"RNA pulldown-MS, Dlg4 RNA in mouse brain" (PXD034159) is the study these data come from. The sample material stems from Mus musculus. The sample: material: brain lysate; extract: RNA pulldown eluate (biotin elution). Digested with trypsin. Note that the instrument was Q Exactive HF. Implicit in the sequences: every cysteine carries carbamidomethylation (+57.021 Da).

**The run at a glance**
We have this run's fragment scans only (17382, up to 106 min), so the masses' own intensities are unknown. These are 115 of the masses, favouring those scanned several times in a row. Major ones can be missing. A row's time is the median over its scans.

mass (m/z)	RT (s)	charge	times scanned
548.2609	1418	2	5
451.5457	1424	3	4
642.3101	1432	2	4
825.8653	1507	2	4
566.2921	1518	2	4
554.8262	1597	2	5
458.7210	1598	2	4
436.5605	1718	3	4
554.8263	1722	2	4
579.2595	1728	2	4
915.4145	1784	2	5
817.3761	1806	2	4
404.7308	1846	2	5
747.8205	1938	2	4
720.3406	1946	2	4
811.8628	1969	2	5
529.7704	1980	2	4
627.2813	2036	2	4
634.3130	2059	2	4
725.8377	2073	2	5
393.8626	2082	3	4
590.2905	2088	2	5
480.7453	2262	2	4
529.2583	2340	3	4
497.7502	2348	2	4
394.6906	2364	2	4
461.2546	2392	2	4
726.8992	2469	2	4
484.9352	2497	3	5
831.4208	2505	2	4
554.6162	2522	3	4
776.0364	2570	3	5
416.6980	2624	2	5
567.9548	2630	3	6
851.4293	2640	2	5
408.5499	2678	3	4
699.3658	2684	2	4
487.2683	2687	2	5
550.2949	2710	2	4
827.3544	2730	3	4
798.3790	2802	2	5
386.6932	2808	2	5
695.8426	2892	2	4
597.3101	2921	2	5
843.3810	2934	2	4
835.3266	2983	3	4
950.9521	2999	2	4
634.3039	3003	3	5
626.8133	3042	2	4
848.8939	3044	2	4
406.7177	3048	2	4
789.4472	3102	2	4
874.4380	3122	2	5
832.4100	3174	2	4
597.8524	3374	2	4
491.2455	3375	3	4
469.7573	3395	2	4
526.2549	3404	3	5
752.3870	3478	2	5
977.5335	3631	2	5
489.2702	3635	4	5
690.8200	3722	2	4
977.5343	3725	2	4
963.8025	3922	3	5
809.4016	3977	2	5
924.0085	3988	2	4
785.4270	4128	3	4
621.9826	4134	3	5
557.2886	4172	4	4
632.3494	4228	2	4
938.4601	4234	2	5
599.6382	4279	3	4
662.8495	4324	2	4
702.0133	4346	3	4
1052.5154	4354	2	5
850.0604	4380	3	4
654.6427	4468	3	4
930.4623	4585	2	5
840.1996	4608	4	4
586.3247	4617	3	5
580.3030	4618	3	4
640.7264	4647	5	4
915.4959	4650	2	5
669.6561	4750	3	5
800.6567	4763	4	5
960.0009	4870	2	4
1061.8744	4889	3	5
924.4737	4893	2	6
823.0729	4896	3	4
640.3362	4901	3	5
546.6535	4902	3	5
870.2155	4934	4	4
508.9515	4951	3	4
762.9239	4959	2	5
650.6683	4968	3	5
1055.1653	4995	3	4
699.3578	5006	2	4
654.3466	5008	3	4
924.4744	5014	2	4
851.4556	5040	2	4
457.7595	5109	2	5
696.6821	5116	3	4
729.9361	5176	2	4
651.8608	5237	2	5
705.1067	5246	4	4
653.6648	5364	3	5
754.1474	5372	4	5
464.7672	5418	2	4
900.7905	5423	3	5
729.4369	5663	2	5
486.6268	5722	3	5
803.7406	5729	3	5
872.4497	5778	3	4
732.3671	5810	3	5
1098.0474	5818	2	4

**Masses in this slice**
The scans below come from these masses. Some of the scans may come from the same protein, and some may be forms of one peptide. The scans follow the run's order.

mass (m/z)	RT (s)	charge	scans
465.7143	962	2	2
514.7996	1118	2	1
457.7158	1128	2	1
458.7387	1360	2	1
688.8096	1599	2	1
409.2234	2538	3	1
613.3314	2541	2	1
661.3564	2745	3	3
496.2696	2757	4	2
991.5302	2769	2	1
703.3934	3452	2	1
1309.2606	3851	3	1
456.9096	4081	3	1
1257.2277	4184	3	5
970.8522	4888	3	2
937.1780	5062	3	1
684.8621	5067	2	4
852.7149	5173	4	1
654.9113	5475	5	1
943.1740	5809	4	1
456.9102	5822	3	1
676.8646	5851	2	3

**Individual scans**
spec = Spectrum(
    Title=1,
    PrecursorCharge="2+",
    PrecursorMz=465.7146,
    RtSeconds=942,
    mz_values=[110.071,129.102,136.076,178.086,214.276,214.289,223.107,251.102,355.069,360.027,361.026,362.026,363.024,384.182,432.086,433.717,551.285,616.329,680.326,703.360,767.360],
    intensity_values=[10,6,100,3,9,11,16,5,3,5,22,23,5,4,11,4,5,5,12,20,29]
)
What each peak is: y4 at 551.285, y5 at 680.326, y6 at 767.360, y6²⁺ at 384.182, b2 at 251.102, y1-H2O at 129.102, y5-CH4SO at 616.329, y6-CH4SO at 703.360, a2 at 223.107, parent-CH4SO²⁺ at 433.717, imm. Y at 136.076
Candidates, best first:
1. YSEEM[Oxidation]KK, 0.99

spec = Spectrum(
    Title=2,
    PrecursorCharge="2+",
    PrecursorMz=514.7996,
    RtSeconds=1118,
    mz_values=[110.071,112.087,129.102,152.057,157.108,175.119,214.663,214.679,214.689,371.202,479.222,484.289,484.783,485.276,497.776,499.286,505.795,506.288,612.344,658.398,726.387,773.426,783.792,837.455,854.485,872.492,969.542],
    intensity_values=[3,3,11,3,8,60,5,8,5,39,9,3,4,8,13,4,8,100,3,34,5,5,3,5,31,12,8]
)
What each peak is: y1 at 175.119, y5 at 658.398, y6 at 773.426, y7 at 872.492, b3 at 371.202, b4 at 484.289, b5 at 612.344, b6 at 726.387, b7 at 854.485, y1-H2O at 157.108, b7-NH3 at 837.455, parent-H2O²⁺ at 505.795, parent-NH3²⁺ at 506.288, imm. R-NH3 at 112.087
Candidates, best first:
1. RVDIQNKR, 0.99

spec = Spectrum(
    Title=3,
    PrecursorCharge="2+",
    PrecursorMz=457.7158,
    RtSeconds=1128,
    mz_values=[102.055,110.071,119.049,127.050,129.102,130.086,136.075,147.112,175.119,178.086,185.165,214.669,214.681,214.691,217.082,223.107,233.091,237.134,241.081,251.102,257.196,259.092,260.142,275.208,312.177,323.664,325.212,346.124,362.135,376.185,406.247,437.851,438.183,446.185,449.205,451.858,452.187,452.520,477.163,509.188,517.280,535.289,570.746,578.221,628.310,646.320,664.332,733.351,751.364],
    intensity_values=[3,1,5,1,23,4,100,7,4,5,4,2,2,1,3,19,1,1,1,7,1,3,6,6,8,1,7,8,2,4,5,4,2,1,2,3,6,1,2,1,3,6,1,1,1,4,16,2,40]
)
Against scan 1, the neutral mass is about 16.00 Da lighter. The peaks in common include scan 1's b2. Shifted by that mass, divided by the ion's charge: that scan's y4 to 535.289, y5 to 664.332, y6 to 751.364, y6²⁺ to 376.185.
What each peak is: y1 at 147.112, y2 at 275.208, y3 at 406.247, y4 at 535.289, y5 at 664.332, y6 at 751.364, y6²⁺ at 376.185, b2 at 251.102, b4 at 509.188, y1-H2O at 129.102, y1-NH3 at 130.086, y2-H2O at 257.196, y4-H2O at 517.280, y5-H2O at 646.320, y5-H2O²⁺ at 323.664, y6-H2O at 733.351, b2-H2O at 233.091, b3-H2O at 362.135, a2 at 223.107, parent-NH3²⁺ at 449.205, internal SE at 217.082, internal EE-H2O at 241.081, internal EE at 259.092, internal MK at 260.142, internal SEE at 346.124, internal SEEM at 477.163, imm. E at 102.055, imm. Y at 136.075
Candidates, best first:
1. YSEEMKK, 0.99

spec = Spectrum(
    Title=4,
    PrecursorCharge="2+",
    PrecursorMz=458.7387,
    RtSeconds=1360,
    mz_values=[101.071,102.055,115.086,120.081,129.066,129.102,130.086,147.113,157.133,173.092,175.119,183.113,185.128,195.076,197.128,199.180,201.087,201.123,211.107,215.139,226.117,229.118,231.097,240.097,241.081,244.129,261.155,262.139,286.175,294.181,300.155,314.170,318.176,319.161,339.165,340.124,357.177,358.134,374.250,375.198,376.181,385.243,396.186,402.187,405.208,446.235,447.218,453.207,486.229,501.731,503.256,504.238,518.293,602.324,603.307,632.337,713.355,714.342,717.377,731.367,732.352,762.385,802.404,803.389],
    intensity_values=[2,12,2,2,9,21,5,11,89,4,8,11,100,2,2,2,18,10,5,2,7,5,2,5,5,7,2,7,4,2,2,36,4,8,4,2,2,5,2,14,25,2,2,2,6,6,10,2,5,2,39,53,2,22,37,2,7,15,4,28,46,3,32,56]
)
What each peak is: y1 at 147.113, y2 at 262.139, y3 at 319.161, y4 at 376.181, y5 at 447.218, y6 at 504.238, y7 at 603.307, y8 at 732.352, y9 at 803.389, b2 at 185.128, b3 at 314.170, y1-H2O at 129.102, y1-NH3 at 130.086, y2-H2O at 244.129, y8-H2O at 714.342, a2 at 157.133, a3 at 286.175, internal GA-CO at 101.071, internal GA at 129.066, internal AE-CO at 173.092, internal AE at 201.087, internal EV-CO at 201.123, internal EV-H2O at 211.107, internal EV at 229.118, internal AEV at 300.155, internal AEVG at 357.177, imm. E at 102.055
Candidates, best first:
1. IAEVGAGGN[Deamidated]K, 0.85

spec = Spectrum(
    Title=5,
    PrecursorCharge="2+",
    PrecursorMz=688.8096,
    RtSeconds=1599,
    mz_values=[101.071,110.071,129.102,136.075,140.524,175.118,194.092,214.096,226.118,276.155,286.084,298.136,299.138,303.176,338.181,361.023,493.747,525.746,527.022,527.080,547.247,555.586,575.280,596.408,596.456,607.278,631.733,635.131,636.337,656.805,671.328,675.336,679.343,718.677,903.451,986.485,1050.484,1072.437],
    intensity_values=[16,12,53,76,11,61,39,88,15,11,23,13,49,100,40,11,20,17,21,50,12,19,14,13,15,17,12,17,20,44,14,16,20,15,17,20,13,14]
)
What each peak is: y1 at 175.118, y2 at 303.176, y4 at 547.247, y5 at 675.336, y7 at 903.451, y8 at 1050.484, y8²⁺ at 525.746, y9²⁺ at 607.278, y8-CH4SO at 986.485, y8-CH4SO²⁺ at 493.747, y9-CH4SO²⁺ at 575.280, a2 at 299.138, parent-CH4SO²⁺ at 656.805, imm. Q at 101.071, imm. Y at 136.075
Candidates, best first:
1. YYM[Oxidation]DLKEN[Deamidated]QR, 0.95

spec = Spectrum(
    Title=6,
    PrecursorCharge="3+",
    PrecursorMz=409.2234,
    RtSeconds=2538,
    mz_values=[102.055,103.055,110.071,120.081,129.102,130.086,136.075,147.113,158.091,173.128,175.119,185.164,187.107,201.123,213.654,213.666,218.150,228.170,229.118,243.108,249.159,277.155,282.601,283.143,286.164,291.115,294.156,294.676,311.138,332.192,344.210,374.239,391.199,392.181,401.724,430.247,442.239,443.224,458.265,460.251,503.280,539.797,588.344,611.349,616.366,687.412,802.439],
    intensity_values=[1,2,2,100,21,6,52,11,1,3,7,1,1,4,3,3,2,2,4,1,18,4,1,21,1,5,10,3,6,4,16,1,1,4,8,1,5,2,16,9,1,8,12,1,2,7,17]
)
What each peak is: y1 at 147.113, y2 at 218.150, y3 at 332.192, y4 at 460.251, y5 at 588.344, y5²⁺ at 294.676, y6 at 687.412, y6²⁺ at 344.210, y7 at 802.439, y7²⁺ at 401.724, y8²⁺ at 458.265, y9²⁺ at 539.797, b2 at 311.138, y1-H2O at 129.102, y1-NH3 at 130.086, y2-NH3 at 201.123, y4-H2O at 442.239, y4-NH3 at 443.224, y5-NH3²⁺ at 286.164, a2 at 283.143, internal VK at 228.170, internal LD at 229.118, internal QN at 243.108, internal YL-CO at 249.159, internal YL at 277.155, internal YLD at 392.181, imm. F at 120.081, imm. Y at 136.075
Candidates, best first:
1. FYLDVKQNAK, 0.99

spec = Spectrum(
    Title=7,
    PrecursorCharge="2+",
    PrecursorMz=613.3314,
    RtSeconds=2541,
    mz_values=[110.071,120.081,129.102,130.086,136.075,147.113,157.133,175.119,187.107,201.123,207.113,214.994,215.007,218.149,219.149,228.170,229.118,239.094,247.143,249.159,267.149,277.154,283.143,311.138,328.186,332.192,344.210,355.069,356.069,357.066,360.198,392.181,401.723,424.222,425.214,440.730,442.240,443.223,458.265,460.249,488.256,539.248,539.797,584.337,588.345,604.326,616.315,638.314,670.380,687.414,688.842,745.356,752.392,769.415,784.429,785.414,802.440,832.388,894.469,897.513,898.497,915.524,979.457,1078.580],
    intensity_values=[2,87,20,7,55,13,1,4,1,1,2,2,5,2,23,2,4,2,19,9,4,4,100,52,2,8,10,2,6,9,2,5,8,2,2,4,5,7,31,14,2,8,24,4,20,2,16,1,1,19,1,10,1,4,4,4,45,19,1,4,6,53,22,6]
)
The same neutral mass as scan 6, at another charge and at about the same time. Shared peaks include that scan's y4, y5, y6, y6²⁺, y7, y7²⁺, y8²⁺ and y9²⁺.
What each peak is: y1 at 147.113, y2 at 218.149, y3 at 332.192, y4 at 460.249, y5 at 588.345, y6 at 687.414, y6²⁺ at 344.210, y7 at 802.440, y7²⁺ at 401.723, y8 at 915.524, y8²⁺ at 458.265, y9 at 1078.580, y9²⁺ at 539.797, b2 at 311.138, b3 at 424.222, b4 at 539.248, b5 at 638.314, b7 at 894.469, y1-H2O at 129.102, y1-NH3 at 130.086, y2-NH3 at 201.123, y4-H2O at 442.240, y4-NH3 at 443.223, y6-NH3 at 670.380, y7-H2O at 784.429, y7-NH3 at 785.414, y8-H2O at 897.513, y8-NH3 at 898.497, a2 at 283.143, parent-H2O²⁺ at 604.326, internal VK at 228.170, internal LD at 229.118, internal YL-CO at 249.159, internal YL at 277.154, internal LDV at 328.186, internal YLD at 392.181, imm. F at 120.081, imm. Y at 136.075
Candidates, best first:
1. FYLDVKQNAK, 0.99
Probably mixed in: VFFSEGAQANR [z=2] - y1 at 175.119, b2 at 247.143, y3 at 360.198, y4 at 488.256, y6 at 616.315, y7 at 745.356, y8 at 832.388, y9 at 979.457

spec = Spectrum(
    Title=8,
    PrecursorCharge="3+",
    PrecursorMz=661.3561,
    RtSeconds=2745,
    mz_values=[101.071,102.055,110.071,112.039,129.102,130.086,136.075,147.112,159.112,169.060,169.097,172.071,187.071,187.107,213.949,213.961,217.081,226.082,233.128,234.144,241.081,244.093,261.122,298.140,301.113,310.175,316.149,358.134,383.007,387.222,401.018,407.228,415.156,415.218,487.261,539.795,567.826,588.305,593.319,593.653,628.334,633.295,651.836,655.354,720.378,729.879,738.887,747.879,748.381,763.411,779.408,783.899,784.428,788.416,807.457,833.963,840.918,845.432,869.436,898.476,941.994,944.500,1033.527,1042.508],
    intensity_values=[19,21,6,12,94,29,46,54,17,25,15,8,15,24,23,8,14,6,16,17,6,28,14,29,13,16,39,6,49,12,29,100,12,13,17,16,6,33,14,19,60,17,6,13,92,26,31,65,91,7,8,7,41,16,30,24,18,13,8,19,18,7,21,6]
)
What each peak is: y1 at 147.112, y2 at 310.175, y3 at 407.228, y7 at 807.457, y9²⁺ at 539.795, y12²⁺ at 720.378, y13²⁺ at 784.428, y14²⁺ at 833.963, y15²⁺ at 898.476, y16²⁺ at 941.994, y16³⁺ at 628.334, b2 at 187.107, b3 at 316.149, b4 at 415.218, b10²⁺ at 588.305, b13²⁺ at 738.887, b14²⁺ at 788.416, y1-H2O at 129.102, y1-NH3 at 130.086, b2-H2O at 169.097, b3-H2O at 298.140, b13-H2O²⁺ at 729.879, b14-H2O²⁺ at 779.408, a2 at 159.112, a4 at 387.222, parent-H2O³⁺ at 655.354, internal SE at 217.081, internal PY-CO at 233.128, internal PY at 261.122, internal PTYRN[Deamidated] at 633.295, imm. E at 102.055, imm. Y at 136.075
Candidates, best first:
1. VSEVKPTYRN[Deamidated]SITVPYK, 0.98

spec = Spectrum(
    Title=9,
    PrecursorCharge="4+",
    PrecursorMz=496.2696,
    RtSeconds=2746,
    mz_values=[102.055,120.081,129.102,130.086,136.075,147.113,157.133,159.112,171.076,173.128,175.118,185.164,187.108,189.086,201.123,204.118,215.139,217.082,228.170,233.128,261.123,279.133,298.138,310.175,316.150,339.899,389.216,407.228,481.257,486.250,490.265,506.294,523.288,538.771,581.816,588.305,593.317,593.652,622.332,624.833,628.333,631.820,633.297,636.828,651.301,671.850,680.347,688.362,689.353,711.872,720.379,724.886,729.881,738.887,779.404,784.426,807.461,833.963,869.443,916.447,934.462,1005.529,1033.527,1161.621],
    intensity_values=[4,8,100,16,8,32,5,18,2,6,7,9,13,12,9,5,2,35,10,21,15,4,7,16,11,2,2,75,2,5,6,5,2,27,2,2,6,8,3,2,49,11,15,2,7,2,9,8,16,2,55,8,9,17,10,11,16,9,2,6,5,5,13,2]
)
The same neutral mass as scan 8, in a different charge state and at about the same time. Shared peaks include that scan's y1, y2, y3, y7, y12²⁺, y13²⁺, y14²⁺ and y16³⁺.
What each peak is: y1 at 147.113, y2 at 310.175, y3 at 407.228, y3²⁺ at 204.118, y4 at 506.294, y7 at 807.461, y11²⁺ at 671.850, y12²⁺ at 720.379, y13²⁺ at 784.426, y13³⁺ at 523.288, y14²⁺ at 833.963, y16³⁺ at 628.333, b2 at 187.108, b3 at 316.150, b10²⁺ at 588.305, b11²⁺ at 631.820, b12²⁺ at 688.362, b13²⁺ at 738.887, y1-H2O at 129.102, y1-NH3 at 130.086, y3-H2O at 389.216, y12-NH3²⁺ at 711.872, b3-H2O at 298.138, b13-H2O²⁺ at 729.881, a2 at 159.112, internal SI-CO at 173.128, internal SE-CO at 189.086, internal SI at 201.123, internal IT at 215.139, internal SE at 217.082, internal VK at 228.170, internal PY-CO at 233.128, internal PY at 261.123, internal KPTY at 490.265, internal PTYRN[Deamidated] at 633.297, imm. E at 102.055, imm. Y at 136.075
Candidates, best first:
1. VSEVKPTYRN[Deamidated]SITVPYK, 0.95

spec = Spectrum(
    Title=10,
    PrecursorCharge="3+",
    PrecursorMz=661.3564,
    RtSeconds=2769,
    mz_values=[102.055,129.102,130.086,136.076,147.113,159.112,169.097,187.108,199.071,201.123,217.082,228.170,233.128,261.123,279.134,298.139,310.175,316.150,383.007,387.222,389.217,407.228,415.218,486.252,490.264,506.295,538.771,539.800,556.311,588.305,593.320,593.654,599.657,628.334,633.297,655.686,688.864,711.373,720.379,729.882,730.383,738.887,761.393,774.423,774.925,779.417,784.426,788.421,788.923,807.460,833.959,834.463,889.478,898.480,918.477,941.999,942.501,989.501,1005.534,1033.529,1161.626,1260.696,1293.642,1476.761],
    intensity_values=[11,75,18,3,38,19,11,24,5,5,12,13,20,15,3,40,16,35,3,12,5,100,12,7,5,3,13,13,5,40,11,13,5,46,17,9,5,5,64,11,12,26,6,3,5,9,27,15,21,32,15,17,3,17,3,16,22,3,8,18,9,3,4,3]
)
The same precursor as scan 8 and at about the same time. The peaks in common include scan 8's y7, y9²⁺, y12²⁺, y13²⁺, y14²⁺, y15²⁺, y16²⁺ and y16³⁺.
What each peak is: y1 at 147.113, y2 at 310.175, y3 at 407.228, y4 at 506.295, y7 at 807.460, y9²⁺ at 539.800, y12²⁺ at 720.379, y13²⁺ at 784.426, y14²⁺ at 833.959, y14³⁺ at 556.311, y15²⁺ at 898.480, y16²⁺ at 941.999, y16³⁺ at 628.334, b2 at 187.108, b3 at 316.150, b4 at 415.218, b10²⁺ at 588.305, b13 at 1476.761, b13²⁺ at 738.887, b14²⁺ at 788.421, b16²⁺ at 918.477, y1-H2O at 129.102, y1-NH3 at 130.086, y3-H2O at 389.217, y12-H2O²⁺ at 711.373, y15-H2O²⁺ at 889.478, b2-H2O at 169.097, b3-H2O at 298.139, b13-H2O²⁺ at 729.882, b14-H2O²⁺ at 779.417, a2 at 159.112, a4 at 387.222, parent-NH3³⁺ at 655.686, internal SE-H2O at 199.071, internal SI at 201.123, internal SE at 217.082, internal VK at 228.170, internal PY-CO at 233.128, internal PY at 261.123, internal KPTY at 490.264, internal PTYRN[Deamidated] at 633.297, imm. E at 102.055, imm. Y at 136.076, b13-H2O²⁺ 13C at 730.383, b14²⁺ 13C at 788.923, y14²⁺ 13C at 834.463, y16²⁺ 13C at 942.501
Candidates, best first:
1. VSEVKPTYRN[Deamidated]SITVPYK, 0.99

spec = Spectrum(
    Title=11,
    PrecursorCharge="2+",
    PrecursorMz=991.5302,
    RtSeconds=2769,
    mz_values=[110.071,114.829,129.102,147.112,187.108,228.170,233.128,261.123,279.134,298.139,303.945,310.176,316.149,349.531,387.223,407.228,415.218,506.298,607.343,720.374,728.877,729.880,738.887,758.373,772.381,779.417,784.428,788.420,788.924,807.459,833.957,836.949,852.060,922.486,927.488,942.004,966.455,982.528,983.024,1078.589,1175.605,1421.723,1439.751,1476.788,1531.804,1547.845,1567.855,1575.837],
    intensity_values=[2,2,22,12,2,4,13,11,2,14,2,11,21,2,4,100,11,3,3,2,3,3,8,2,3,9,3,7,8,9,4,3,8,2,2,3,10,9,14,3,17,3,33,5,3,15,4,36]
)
Same neutral mass as scan 8, at another charge and at about the same time. Recurring here: scan 8's y1, y2, y3, y7, y12²⁺, y13²⁺, y14²⁺ and y16²⁺.
What each peak is: y1 at 147.112, y2 at 310.176, y3 at 407.228, y4 at 506.298, y5 at 607.343, y7 at 807.459, y8 at 922.486, y9 at 1078.589, y12 at 1439.751, y12²⁺ at 720.374, y13 at 1567.855, y13²⁺ at 784.428, y14²⁺ at 833.957, y16²⁺ at 942.004, b2 at 187.108, b3 at 316.149, b4 at 415.218, b10 at 1175.605, b13²⁺ at 738.887, b14 at 1575.837, b14²⁺ at 788.420, b15²⁺ at 836.949, y1-H2O at 129.102, b3-H2O at 298.139, b13-H2O²⁺ at 729.880, b14-H2O²⁺ at 779.417, a4 at 387.223, a14 at 1547.845, parent-H2O²⁺ at 982.528, parent-NH3²⁺ at 983.024, internal VK at 228.170, internal PY-CO at 233.128, internal PY at 261.123, b14²⁺ 13C at 788.924
Candidates, best first:
1. VSEVKPTYRN[Deamidated]SITVPYK, 0.99

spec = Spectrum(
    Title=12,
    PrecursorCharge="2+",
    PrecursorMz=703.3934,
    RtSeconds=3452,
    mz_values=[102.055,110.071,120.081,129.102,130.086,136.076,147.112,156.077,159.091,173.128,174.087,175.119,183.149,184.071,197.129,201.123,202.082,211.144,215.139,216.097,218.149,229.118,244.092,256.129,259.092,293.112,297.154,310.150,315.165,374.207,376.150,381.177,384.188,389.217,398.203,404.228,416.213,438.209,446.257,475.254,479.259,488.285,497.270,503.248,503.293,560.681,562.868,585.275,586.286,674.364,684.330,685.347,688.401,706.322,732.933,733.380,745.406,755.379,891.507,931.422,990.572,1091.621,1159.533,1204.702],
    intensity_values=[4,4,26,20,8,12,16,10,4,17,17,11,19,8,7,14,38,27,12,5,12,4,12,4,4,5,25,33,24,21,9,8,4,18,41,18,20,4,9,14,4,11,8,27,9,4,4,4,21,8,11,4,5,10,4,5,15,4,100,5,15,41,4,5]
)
What each peak is: y1 at 147.112, y2 at 218.149, y3 at 404.228, y4 at 503.293, y7 at 891.507, y7²⁺ at 446.257, y8 at 990.572, y9 at 1091.621, y10 at 1204.702, b2 at 202.082, b3 at 315.165, b4 at 416.213, y1-H2O at 129.102, y1-NH3 at 130.086, y2-NH3 at 201.123, y6-NH3²⁺ at 389.217, b2-H2O at 184.071, b3-H2O at 297.154, b4-H2O at 398.203, b5-H2O at 497.270, a2 at 174.087, internal VP at 197.129, internal IT at 215.139, internal VPYK at 488.285, internal PYKVW at 674.364, internal PYKVWA at 745.406, imm. Y at 136.076, imm. W at 159.091
Candidates, best first:
1. NSITVPYKVWAK, 0.99

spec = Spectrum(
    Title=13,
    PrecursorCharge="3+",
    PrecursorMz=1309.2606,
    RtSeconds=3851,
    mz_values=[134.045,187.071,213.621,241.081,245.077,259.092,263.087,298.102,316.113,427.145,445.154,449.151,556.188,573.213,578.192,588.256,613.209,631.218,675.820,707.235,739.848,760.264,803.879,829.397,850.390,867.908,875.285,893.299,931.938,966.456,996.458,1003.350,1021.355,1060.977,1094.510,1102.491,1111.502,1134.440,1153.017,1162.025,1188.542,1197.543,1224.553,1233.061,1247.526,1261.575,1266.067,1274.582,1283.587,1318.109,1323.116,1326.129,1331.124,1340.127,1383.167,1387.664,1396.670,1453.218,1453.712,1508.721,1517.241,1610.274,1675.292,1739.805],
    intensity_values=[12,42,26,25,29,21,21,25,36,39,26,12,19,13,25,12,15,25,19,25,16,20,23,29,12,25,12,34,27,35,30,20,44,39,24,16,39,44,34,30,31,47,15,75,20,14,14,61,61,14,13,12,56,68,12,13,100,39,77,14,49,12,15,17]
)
What each peak is: y1 at 134.045, y2 at 263.087, y4 at 449.151, y5 at 578.192, y6 at 707.235, y8 at 893.299, y9 at 1021.355, y10 at 1134.440, y11 at 1247.526, b5 at 588.256, b7 at 829.397, b8 at 966.456, b9 at 1094.510, b11²⁺ at 675.820, b12²⁺ at 739.848, b13²⁺ at 803.879, b14²⁺ at 867.908, b15²⁺ at 931.938, b16²⁺ at 996.458, b17²⁺ at 1060.977, b18²⁺ at 1111.502, b19²⁺ at 1162.025, b20²⁺ at 1197.543, b21²⁺ at 1233.061, b22²⁺ at 1283.587, b23²⁺ at 1340.127, b24²⁺ at 1396.670, b25²⁺ at 1453.218, b26²⁺ at 1517.241, b28²⁺ at 1610.274, y2-H2O at 245.077, y8-H2O at 875.285, y9-H2O at 1003.350, b18-H2O²⁺ at 1102.491, b19-H2O²⁺ at 1153.017, b20-H2O²⁺ at 1188.542, b21-NH3²⁺ at 1224.553, b22-H2O²⁺ at 1274.582, b23-H2O²⁺ at 1331.124, b24-H2O²⁺ at 1387.664, b26-NH3²⁺ at 1508.721, internal GE at 187.071, internal EE-H2O at 241.081, internal EE at 259.092, internal GEE-H2O at 298.102, internal GEE at 316.113, internal GEEE at 445.154, b25²⁺ 13C at 1453.712
Candidates, best first:
1. RAACEQLHQQQQQQQEETTAATLLLQGEEEGEED, 0.99

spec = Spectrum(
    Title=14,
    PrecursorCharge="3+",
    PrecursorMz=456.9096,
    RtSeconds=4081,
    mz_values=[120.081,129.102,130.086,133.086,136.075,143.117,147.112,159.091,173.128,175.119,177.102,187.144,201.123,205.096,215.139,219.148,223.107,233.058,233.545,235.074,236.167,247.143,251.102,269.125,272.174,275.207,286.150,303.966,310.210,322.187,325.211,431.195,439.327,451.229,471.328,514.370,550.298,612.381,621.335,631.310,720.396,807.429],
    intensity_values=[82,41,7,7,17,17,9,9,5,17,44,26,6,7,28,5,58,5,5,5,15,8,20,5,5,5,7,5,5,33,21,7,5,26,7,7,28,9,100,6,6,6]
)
What each peak is: y1 at 175.119, y2 at 322.187, y3 at 451.229, y4 at 550.298, y5 at 621.335, y6 at 720.396, y7 at 807.429, b2 at 215.139, b3-H2O at 310.210, b6-H2O at 631.310, a2 at 187.144, internal LS-CO at 173.128, internal LS at 201.123, internal SM[Oxidation] at 235.074, imm. F at 120.081
Candidates, best first:
1. LTLSM[Oxidation]SVAVEFR, 0.99

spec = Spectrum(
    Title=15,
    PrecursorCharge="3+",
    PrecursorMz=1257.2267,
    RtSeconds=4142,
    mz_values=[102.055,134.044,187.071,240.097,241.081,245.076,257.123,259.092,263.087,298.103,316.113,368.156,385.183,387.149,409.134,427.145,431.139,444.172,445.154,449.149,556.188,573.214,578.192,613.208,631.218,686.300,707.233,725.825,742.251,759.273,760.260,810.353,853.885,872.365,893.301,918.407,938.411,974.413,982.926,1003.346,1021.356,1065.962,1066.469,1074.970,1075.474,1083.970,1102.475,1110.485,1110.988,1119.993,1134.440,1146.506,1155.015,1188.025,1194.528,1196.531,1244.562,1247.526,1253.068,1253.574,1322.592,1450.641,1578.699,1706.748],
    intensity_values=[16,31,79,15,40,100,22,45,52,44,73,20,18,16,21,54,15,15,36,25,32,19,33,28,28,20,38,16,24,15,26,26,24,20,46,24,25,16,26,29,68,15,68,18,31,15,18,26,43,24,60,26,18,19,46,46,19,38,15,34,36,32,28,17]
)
Against scan 13, this peptide measures about 156.10 Da lighter. The peaks in common include that scan's y2, y4, y5, y6, y8, y9, y10 and y11. Shifted by that mass, divided by the ion's charge: scan 13's b8 to 810.353 (b7 here), b9 to 938.411 (b8 here), b13²⁺ to 725.825 (b12²⁺ here), b15²⁺ to 853.885 (b14²⁺ here), b16²⁺ to 918.407 (b15²⁺ here).
What each peak is: y1 at 134.044, y2 at 263.087, y4 at 449.149, y5 at 578.192, y6 at 707.233, y8 at 893.301, y9 at 1021.356, y10 at 1134.440, y11 at 1247.526, b7 at 810.353, b8 at 938.411, b9 at 1066.469, b10 at 1194.528, b11 at 1322.592, b12 at 1450.641, b12²⁺ at 725.825, b13 at 1578.699, b14 at 1706.748, b14²⁺ at 853.885, b15²⁺ at 918.407, b16²⁺ at 982.926, b18²⁺ at 1083.970, b20²⁺ at 1155.015, y2-H2O at 245.076, y4-H2O at 431.139, y9-H2O at 1003.346, b16-NH3²⁺ at 974.413, b18-H2O²⁺ at 1074.970, b19-H2O²⁺ at 1110.485, b19-NH3²⁺ at 1110.988, b20-NH3²⁺ at 1146.506, b21-H2O²⁺ at 1196.531, b22-H2O²⁺ at 1253.068, internal GE at 187.071, internal EE-H2O at 241.081, internal QQ at 257.123, internal EE at 259.092, internal GEE-H2O at 298.103, internal GEE at 316.113, internal QQQ at 385.183, internal QEE at 387.149, internal QGEE at 444.172, internal GEEE at 445.154, imm. E at 102.055, b18-H2O²⁺ 13C at 1075.474, b22-H2O²⁺ 13C at 1253.574
Candidates, best first:
1. AACEQLHQQQQQQQEETTAATLLLQGEEEGEED, 0.99

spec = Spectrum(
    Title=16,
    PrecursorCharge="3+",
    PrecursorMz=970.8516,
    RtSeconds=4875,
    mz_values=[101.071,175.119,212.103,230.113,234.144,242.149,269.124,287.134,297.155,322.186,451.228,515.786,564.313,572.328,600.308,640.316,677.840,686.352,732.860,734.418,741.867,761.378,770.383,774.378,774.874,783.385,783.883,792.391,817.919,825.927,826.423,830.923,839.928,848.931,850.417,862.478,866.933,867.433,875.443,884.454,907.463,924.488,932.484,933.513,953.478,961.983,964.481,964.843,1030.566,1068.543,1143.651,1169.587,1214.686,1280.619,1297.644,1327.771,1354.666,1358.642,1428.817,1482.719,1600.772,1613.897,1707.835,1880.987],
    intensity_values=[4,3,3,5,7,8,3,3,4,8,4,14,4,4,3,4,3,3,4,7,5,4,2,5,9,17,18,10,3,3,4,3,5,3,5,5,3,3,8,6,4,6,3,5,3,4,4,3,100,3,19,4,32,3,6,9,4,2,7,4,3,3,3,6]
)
What each peak is: y1 at 175.119, y2 at 322.186, y3 at 451.228, y4 at 564.313, y6 at 734.418, y7 at 862.478, y8 at 933.513, y9 at 1030.566, y9²⁺ at 515.786, y10 at 1143.651, y10²⁺ at 572.328, y11 at 1214.686, y12 at 1327.771, y13 at 1428.817, y15 at 1613.897, b2 at 230.113, b5 at 600.308, b9 at 924.488, b11 at 1068.543, b12 at 1169.587, b13 at 1297.644, b14 at 1354.666, b14²⁺ at 677.840, b15 at 1482.719, b15²⁺ at 741.867, b16²⁺ at 792.391, b17²⁺ at 848.931, b18²⁺ at 884.454, b19 at 1880.987, b2-H2O at 212.103, b9-NH3 at 907.463, b10-NH3 at 964.481, b13-NH3 at 1280.619, b15-H2O²⁺ at 732.860, b16-H2O²⁺ at 783.385, b16-NH3²⁺ at 783.883, b17-H2O²⁺ at 839.928, b18-H2O²⁺ at 875.443, b19-NH3²⁺ at 932.484, a1 at 101.071, parent-H2O³⁺ at 964.843, internal TQG-H2O at 269.124, internal TQG at 287.134, internal PAQ at 297.155
Candidates, best first:
1. QTVN[Deamidated]RGPGLGSTQGQTIALPAQGLIEFR, 0.95

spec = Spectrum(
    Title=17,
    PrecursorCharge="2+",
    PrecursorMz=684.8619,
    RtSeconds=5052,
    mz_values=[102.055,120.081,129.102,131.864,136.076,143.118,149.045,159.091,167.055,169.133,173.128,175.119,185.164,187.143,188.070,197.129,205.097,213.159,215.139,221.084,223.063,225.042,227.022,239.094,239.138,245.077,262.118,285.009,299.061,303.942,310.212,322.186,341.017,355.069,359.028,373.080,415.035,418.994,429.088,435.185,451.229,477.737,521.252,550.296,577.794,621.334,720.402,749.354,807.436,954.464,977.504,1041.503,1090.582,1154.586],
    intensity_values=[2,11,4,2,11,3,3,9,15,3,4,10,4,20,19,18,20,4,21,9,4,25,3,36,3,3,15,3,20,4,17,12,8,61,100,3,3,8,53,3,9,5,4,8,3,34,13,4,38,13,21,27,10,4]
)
The same neutral mass as scan 14, at another charge, but 16 min later. The peaks in common include that scan's b2, y1, y2, y3, y4, y5, y6 and y7.
What each peak is: y1 at 175.119, y2 at 322.186, y3 at 451.229, y4 at 550.296, y5 at 621.334, y6 at 720.402, y7 at 807.436, y8 at 954.464, y8²⁺ at 477.737, y9 at 1041.503, y9²⁺ at 521.252, y10 at 1154.586, y10²⁺ at 577.794, b2 at 215.139, y9-CH4SO at 977.504, y10-CH4SO at 1090.582, b2-H2O at 197.129, b3-H2O at 310.212, a2 at 187.143, imm. E at 102.055, imm. F at 120.081
Candidates, best first:
1. LTLSM[Oxidation]SVAVEFR, 0.99

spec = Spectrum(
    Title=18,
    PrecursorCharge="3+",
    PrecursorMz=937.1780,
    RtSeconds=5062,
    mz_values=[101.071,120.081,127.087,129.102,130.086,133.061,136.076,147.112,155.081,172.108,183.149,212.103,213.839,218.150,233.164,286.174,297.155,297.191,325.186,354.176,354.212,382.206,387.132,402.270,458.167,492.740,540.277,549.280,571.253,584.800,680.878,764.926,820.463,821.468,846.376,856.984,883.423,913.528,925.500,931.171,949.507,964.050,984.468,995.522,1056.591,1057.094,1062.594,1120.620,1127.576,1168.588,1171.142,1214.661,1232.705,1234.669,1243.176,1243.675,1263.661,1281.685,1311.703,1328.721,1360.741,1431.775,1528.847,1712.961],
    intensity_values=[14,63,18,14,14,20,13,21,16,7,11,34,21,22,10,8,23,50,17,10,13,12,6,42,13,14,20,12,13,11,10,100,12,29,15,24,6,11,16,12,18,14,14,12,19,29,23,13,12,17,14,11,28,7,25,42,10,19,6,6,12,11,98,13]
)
What each peak is: y1 at 147.112, y2 at 218.150, y4 at 402.270, y7 at 820.463, y8 at 949.507, y9 at 1062.594, y11 at 1232.705, y12 at 1360.741, y12²⁺ at 680.878, y14 at 1528.847, y14²⁺ at 764.926, y15²⁺ at 821.468, y16 at 1712.961, y16²⁺ at 856.984, y17²⁺ at 913.528, y18²⁺ at 964.050, y20²⁺ at 1056.591, y21²⁺ at 1120.620, y22²⁺ at 1171.142, y23²⁺ at 1214.661, y24²⁺ at 1243.176, b2 at 155.081, b3 at 212.103, b4 at 325.186, b5 at 382.206, b10 at 883.423, b11 at 984.468, b13 at 1168.588, b14 at 1281.685, y1-H2O at 129.102, y1-NH3 at 130.086, y24-NH3²⁺ at 1234.669, b14-H2O at 1263.661, a2 at 127.087, a4 at 297.191, a5 at 354.212, parent-H2O³⁺ at 931.171, internal TIA at 286.174, internal PAQ at 297.155, internal PAQG at 354.176, imm. Q at 101.071, imm. F at 120.081, y20²⁺ 13C at 1057.094, y24²⁺ 13C at 1243.675
Candidates, best first:
1. GPGLGSTQGQTIALPAQGLIEFRDALAK, 0.98

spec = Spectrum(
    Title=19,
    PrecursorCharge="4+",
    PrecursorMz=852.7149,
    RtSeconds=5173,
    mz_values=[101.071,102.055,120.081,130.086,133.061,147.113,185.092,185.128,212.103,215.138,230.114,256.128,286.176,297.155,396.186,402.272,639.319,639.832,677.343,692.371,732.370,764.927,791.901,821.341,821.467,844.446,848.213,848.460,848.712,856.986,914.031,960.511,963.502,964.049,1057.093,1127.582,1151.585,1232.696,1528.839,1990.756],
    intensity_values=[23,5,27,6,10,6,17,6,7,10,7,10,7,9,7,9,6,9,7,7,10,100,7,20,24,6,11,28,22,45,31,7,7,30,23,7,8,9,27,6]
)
Relative to scan 18, this peptide measures about 598.32 Da heavier. The peaks in common include that scan's y1, y4, y11, y14, y14²⁺, y15²⁺, y16²⁺ and y18²⁺.
What each peak is: y1 at 147.113, y4 at 402.272, y11 at 1232.696, y14 at 1528.839, y14²⁺ at 764.927, y15²⁺ at 821.467, y16²⁺ at 856.986, y18²⁺ at 964.049, b2 at 230.114, b14²⁺ at 677.343, b16²⁺ at 791.901, y1-NH3 at 130.086, b2-H2O at 212.103, b6-NH3 at 639.319, b10-NH3 at 963.502, b12-NH3 at 1151.585, b13-H2O²⁺ at 639.832, b15-H2O²⁺ at 732.370, a1 at 101.071, parent-H2O⁴⁺ at 848.213, parent-NH3⁴⁺ at 848.460, internal IA at 185.128, internal TI at 215.138, internal TIA at 286.176, internal PAQ at 297.155, imm. E at 102.055, imm. F at 120.081, parent-NH3⁴⁺ 13C at 848.712
Candidates, best first:
1. QTVNRGPGLGSTQGQTIALPAQGLIEFRDALAK, 0.90

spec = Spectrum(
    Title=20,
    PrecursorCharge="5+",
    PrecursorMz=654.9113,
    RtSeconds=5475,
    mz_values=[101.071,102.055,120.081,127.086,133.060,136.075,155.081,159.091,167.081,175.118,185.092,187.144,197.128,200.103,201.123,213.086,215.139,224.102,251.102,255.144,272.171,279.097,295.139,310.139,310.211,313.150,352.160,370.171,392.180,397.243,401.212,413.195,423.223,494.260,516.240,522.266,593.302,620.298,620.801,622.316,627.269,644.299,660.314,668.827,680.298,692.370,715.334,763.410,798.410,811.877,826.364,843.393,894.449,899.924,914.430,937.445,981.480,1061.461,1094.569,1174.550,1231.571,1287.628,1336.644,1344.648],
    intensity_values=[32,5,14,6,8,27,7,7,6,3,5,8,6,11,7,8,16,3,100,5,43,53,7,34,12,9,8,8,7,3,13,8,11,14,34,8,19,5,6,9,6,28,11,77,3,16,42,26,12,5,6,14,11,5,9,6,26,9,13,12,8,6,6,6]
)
What each peak is: y1 at 175.118, y2 at 272.171, y3 at 401.212, y4 at 516.240, y5 at 644.299, y6 at 715.334, y7 at 843.393, y8 at 914.430, y11²⁺ at 620.298, y12 at 1336.644, y12²⁺ at 668.827, b2 at 279.097, b3 at 392.180, b10²⁺ at 627.269, b14²⁺ at 811.877, y2-NH3 at 255.144, y7-NH3 at 826.364, y7-H2O²⁺ at 413.195, y12-NH3²⁺ at 660.314, a2 at 251.102, internal GP-CO at 127.086, internal GP at 155.081, internal PS-H2O at 167.081, internal PS at 185.092, internal AQ at 200.103, internal PD at 213.086, internal PSQ-H2O at 295.139, internal PPD at 310.139, internal PSQ at 313.150, internal GPSQ at 370.171, internal PPDL at 423.223, internal PPDLA at 494.260, internal PPDLAQ at 622.316, imm. Q at 101.071, imm. E at 102.055, imm. F at 120.081, imm. Y at 136.075, y11²⁺ 13C at 620.801
Candidates, best first:
1. DYLGDFIEHYAQLGPSQPPDLAQAQDEPR, 0.99

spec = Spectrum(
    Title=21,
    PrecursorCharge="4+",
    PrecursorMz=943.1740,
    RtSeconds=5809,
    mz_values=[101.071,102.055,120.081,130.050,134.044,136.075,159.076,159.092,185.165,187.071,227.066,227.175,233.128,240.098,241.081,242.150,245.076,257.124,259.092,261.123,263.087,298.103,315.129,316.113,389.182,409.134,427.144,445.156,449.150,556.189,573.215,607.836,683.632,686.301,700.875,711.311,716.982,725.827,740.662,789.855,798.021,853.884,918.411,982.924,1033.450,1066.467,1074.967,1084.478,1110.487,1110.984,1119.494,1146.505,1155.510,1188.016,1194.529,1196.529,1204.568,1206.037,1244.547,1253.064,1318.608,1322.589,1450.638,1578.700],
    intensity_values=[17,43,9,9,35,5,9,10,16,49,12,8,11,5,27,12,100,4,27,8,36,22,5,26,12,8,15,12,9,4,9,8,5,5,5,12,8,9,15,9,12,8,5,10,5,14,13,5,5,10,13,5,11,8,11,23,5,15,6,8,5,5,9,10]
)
Same neutral mass as scan 15, at another charge, but 28 min later. Shared peaks include scan 15's b12²⁺, b13, b14²⁺, b15²⁺, b16²⁺, y1, y2 and y4.
What each peak is: y1 at 134.044, y2 at 263.087, y4 at 449.150, b9 at 1066.467, b10 at 1194.529, b11 at 1322.589, b12 at 1450.638, b12²⁺ at 725.827, b13 at 1578.700, b13²⁺ at 789.855, b14²⁺ at 853.884, b15²⁺ at 918.411, b16²⁺ at 982.924, b17²⁺ at 1033.450, b19²⁺ at 1119.494, b23²⁺ at 1318.608, y2-H2O at 245.076, b18-H2O²⁺ at 1074.967, b19-H2O²⁺ at 1110.487, b19-NH3²⁺ at 1110.984, b20-NH3²⁺ at 1146.505, b21-H2O²⁺ at 1196.529, b22-H2O²⁺ at 1253.064, internal GE-CO at 159.076, internal GE at 187.071, internal LL at 227.175, internal EE-H2O at 241.081, internal QL at 242.150, internal QQ at 257.124, internal EE at 259.092, internal GEE-H2O at 298.103, internal QGE at 315.129, internal GEE at 316.113, internal GEEE at 445.156, imm. Q at 101.071, imm. E at 102.055
Candidates, best first:
1. AACEQLHQQQQQQQEETTAATLLLQGEEEGEED, 0.90

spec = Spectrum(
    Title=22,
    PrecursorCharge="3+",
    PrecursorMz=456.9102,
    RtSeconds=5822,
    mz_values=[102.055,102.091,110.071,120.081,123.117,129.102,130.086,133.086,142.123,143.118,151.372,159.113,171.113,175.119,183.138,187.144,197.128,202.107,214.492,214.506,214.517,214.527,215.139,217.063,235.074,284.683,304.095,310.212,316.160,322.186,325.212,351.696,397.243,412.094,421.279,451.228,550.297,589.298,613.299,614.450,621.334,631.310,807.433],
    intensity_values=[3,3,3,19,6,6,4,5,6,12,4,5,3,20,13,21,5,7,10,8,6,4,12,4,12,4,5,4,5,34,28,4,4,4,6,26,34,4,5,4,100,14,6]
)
Same neutral mass as scan 17, in a different charge state, but 13 min later. The peaks in common include that scan's b2, y1, y2, y3, y4, y5 and y7.
What each peak is: y1 at 175.119, y2 at 322.186, y3 at 451.228, y4 at 550.297, y5 at 621.334, y7 at 807.433, b2 at 215.139, y6-H2O²⁺ at 351.696, b2-H2O at 197.128, b3-H2O at 310.212, b4-H2O at 397.243, b6-H2O at 631.310, a2 at 187.144, internal VA-CO at 143.118, internal VA at 171.113, internal SM[Oxidation]-H2O at 217.063, internal SM[Oxidation] at 235.074, imm. E at 102.055, imm. F at 120.081
Candidates, best first:
1. LTLSM[Oxidation]SVAVEFR, 0.99

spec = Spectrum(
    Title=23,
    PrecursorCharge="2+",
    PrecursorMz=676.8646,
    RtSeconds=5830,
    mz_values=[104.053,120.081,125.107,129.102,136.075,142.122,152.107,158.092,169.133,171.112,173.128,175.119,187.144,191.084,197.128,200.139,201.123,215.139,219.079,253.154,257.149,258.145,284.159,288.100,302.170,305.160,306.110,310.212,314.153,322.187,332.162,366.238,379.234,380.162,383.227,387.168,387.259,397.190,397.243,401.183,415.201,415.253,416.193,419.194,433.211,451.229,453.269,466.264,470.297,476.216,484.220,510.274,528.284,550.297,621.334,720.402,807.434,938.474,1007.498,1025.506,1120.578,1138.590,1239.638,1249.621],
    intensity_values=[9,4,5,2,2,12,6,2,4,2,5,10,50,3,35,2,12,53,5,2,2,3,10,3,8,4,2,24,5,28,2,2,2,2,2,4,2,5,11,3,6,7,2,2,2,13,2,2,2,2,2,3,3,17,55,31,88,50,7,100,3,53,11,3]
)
Relative to scan 14, this peptide measures about 15.99 Da lighter. Shared peaks include that scan's b2, y1, y2, y3, y4, y5, y6 and y7.
What each peak is: y1 at 175.119, y2 at 322.187, y3 at 451.229, y4 at 550.297, y5 at 621.334, y6 at 720.402, y7 at 807.434, y8 at 938.474, y9 at 1025.506, y10 at 1138.590, y11 at 1239.638, b2 at 215.139, b4 at 415.253, y1-NH3 at 158.092, y2-NH3 at 305.160, y9-H2O at 1007.498, y10-H2O at 1120.578, b2-H2O at 197.128, b3-H2O at 310.212, b4-H2O at 397.243, b5-H2O at 528.284, a2 at 187.144, a4 at 387.259, internal VA at 171.112, internal LS-CO at 173.128, internal SM-CO at 191.084, internal LS at 201.123, internal SM at 219.079, internal SVA at 258.145, internal TLS-H2O at 284.159, internal SMS-H2O at 288.100, internal TLS at 302.170, internal SMS at 306.110, internal LSM-H2O at 314.153, internal LSM at 332.162, internal LSMS at 419.194, internal TLSM at 433.211, imm. M at 104.053, imm. F at 120.081
Candidates, best first:
1. LTLSMSVAVEFR, 0.99

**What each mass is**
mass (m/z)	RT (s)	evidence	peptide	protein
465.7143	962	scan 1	YSEEM[Oxidation]KK	Pura
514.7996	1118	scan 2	RVDIQNKR	Pura
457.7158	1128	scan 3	YSEEMKK	Pura
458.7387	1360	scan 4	IAEVGAGGN[Deamidated]K	Pura
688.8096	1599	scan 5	YYM[Oxidation]DLKEN[Deamidated]QR	Pura
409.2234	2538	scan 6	FYLDVKQNAK	Pura (or a close relative)
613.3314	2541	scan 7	FYLDVKQNAK	Pura (or a close relative)
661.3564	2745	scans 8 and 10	VSEVKPTYRN[Deamidated]SITVPYK	Pura
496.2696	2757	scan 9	VSEVKPTYRN[Deamidated]SITVPYK	Pura
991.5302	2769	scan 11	VSEVKPTYRN[Deamidated]SITVPYK	Pura
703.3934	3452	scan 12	NSITVPYKVWAK	Pura
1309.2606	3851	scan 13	RAACEQLHQQQQQQQEETTAATLLLQGEEEGEED	Pura
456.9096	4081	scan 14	LTLSM[Oxidation]SVAVEFR	Pura
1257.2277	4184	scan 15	AACEQLHQQQQQQQEETTAATLLLQGEEEGEED	Pura
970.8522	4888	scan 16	QTVN[Deamidated]RGPGLGSTQGQTIALPAQGLIEFR	Pura
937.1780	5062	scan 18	GPGLGSTQGQTIALPAQGLIEFRDALAK	Pura
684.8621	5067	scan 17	LTLSM[Oxidation]SVAVEFR	Pura
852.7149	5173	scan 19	QTVNRGPGLGSTQGQTIALPAQGLIEFRDALAK	Pura
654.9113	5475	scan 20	DYLGDFIEHYAQLGPSQPPDLAQAQDEPR	Pura
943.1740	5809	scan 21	AACEQLHQQQQQQQEETTAATLLLQGEEEGEED	Pura
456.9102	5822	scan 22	LTLSM[Oxidation]SVAVEFR	Pura
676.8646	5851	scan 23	LTLSMSVAVEFR	Pura

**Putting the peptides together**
- Scans 1, 2, 3, 4, 5, 6, 7, 8, 9, 10, 11, 12, 13, 14, 15, 16, 17, 18, 19, 20, 21, 22 and 23: 14 peptides of Transcriptional activator protein Pur-alpha (Pura, P42669). These scans cover residues 64-81, 87-96, 99-139, 154-163, 171-203, 245-265, 273-279 and 288-321 of its 321 residues. 1 of the peptides could also come from a close relative.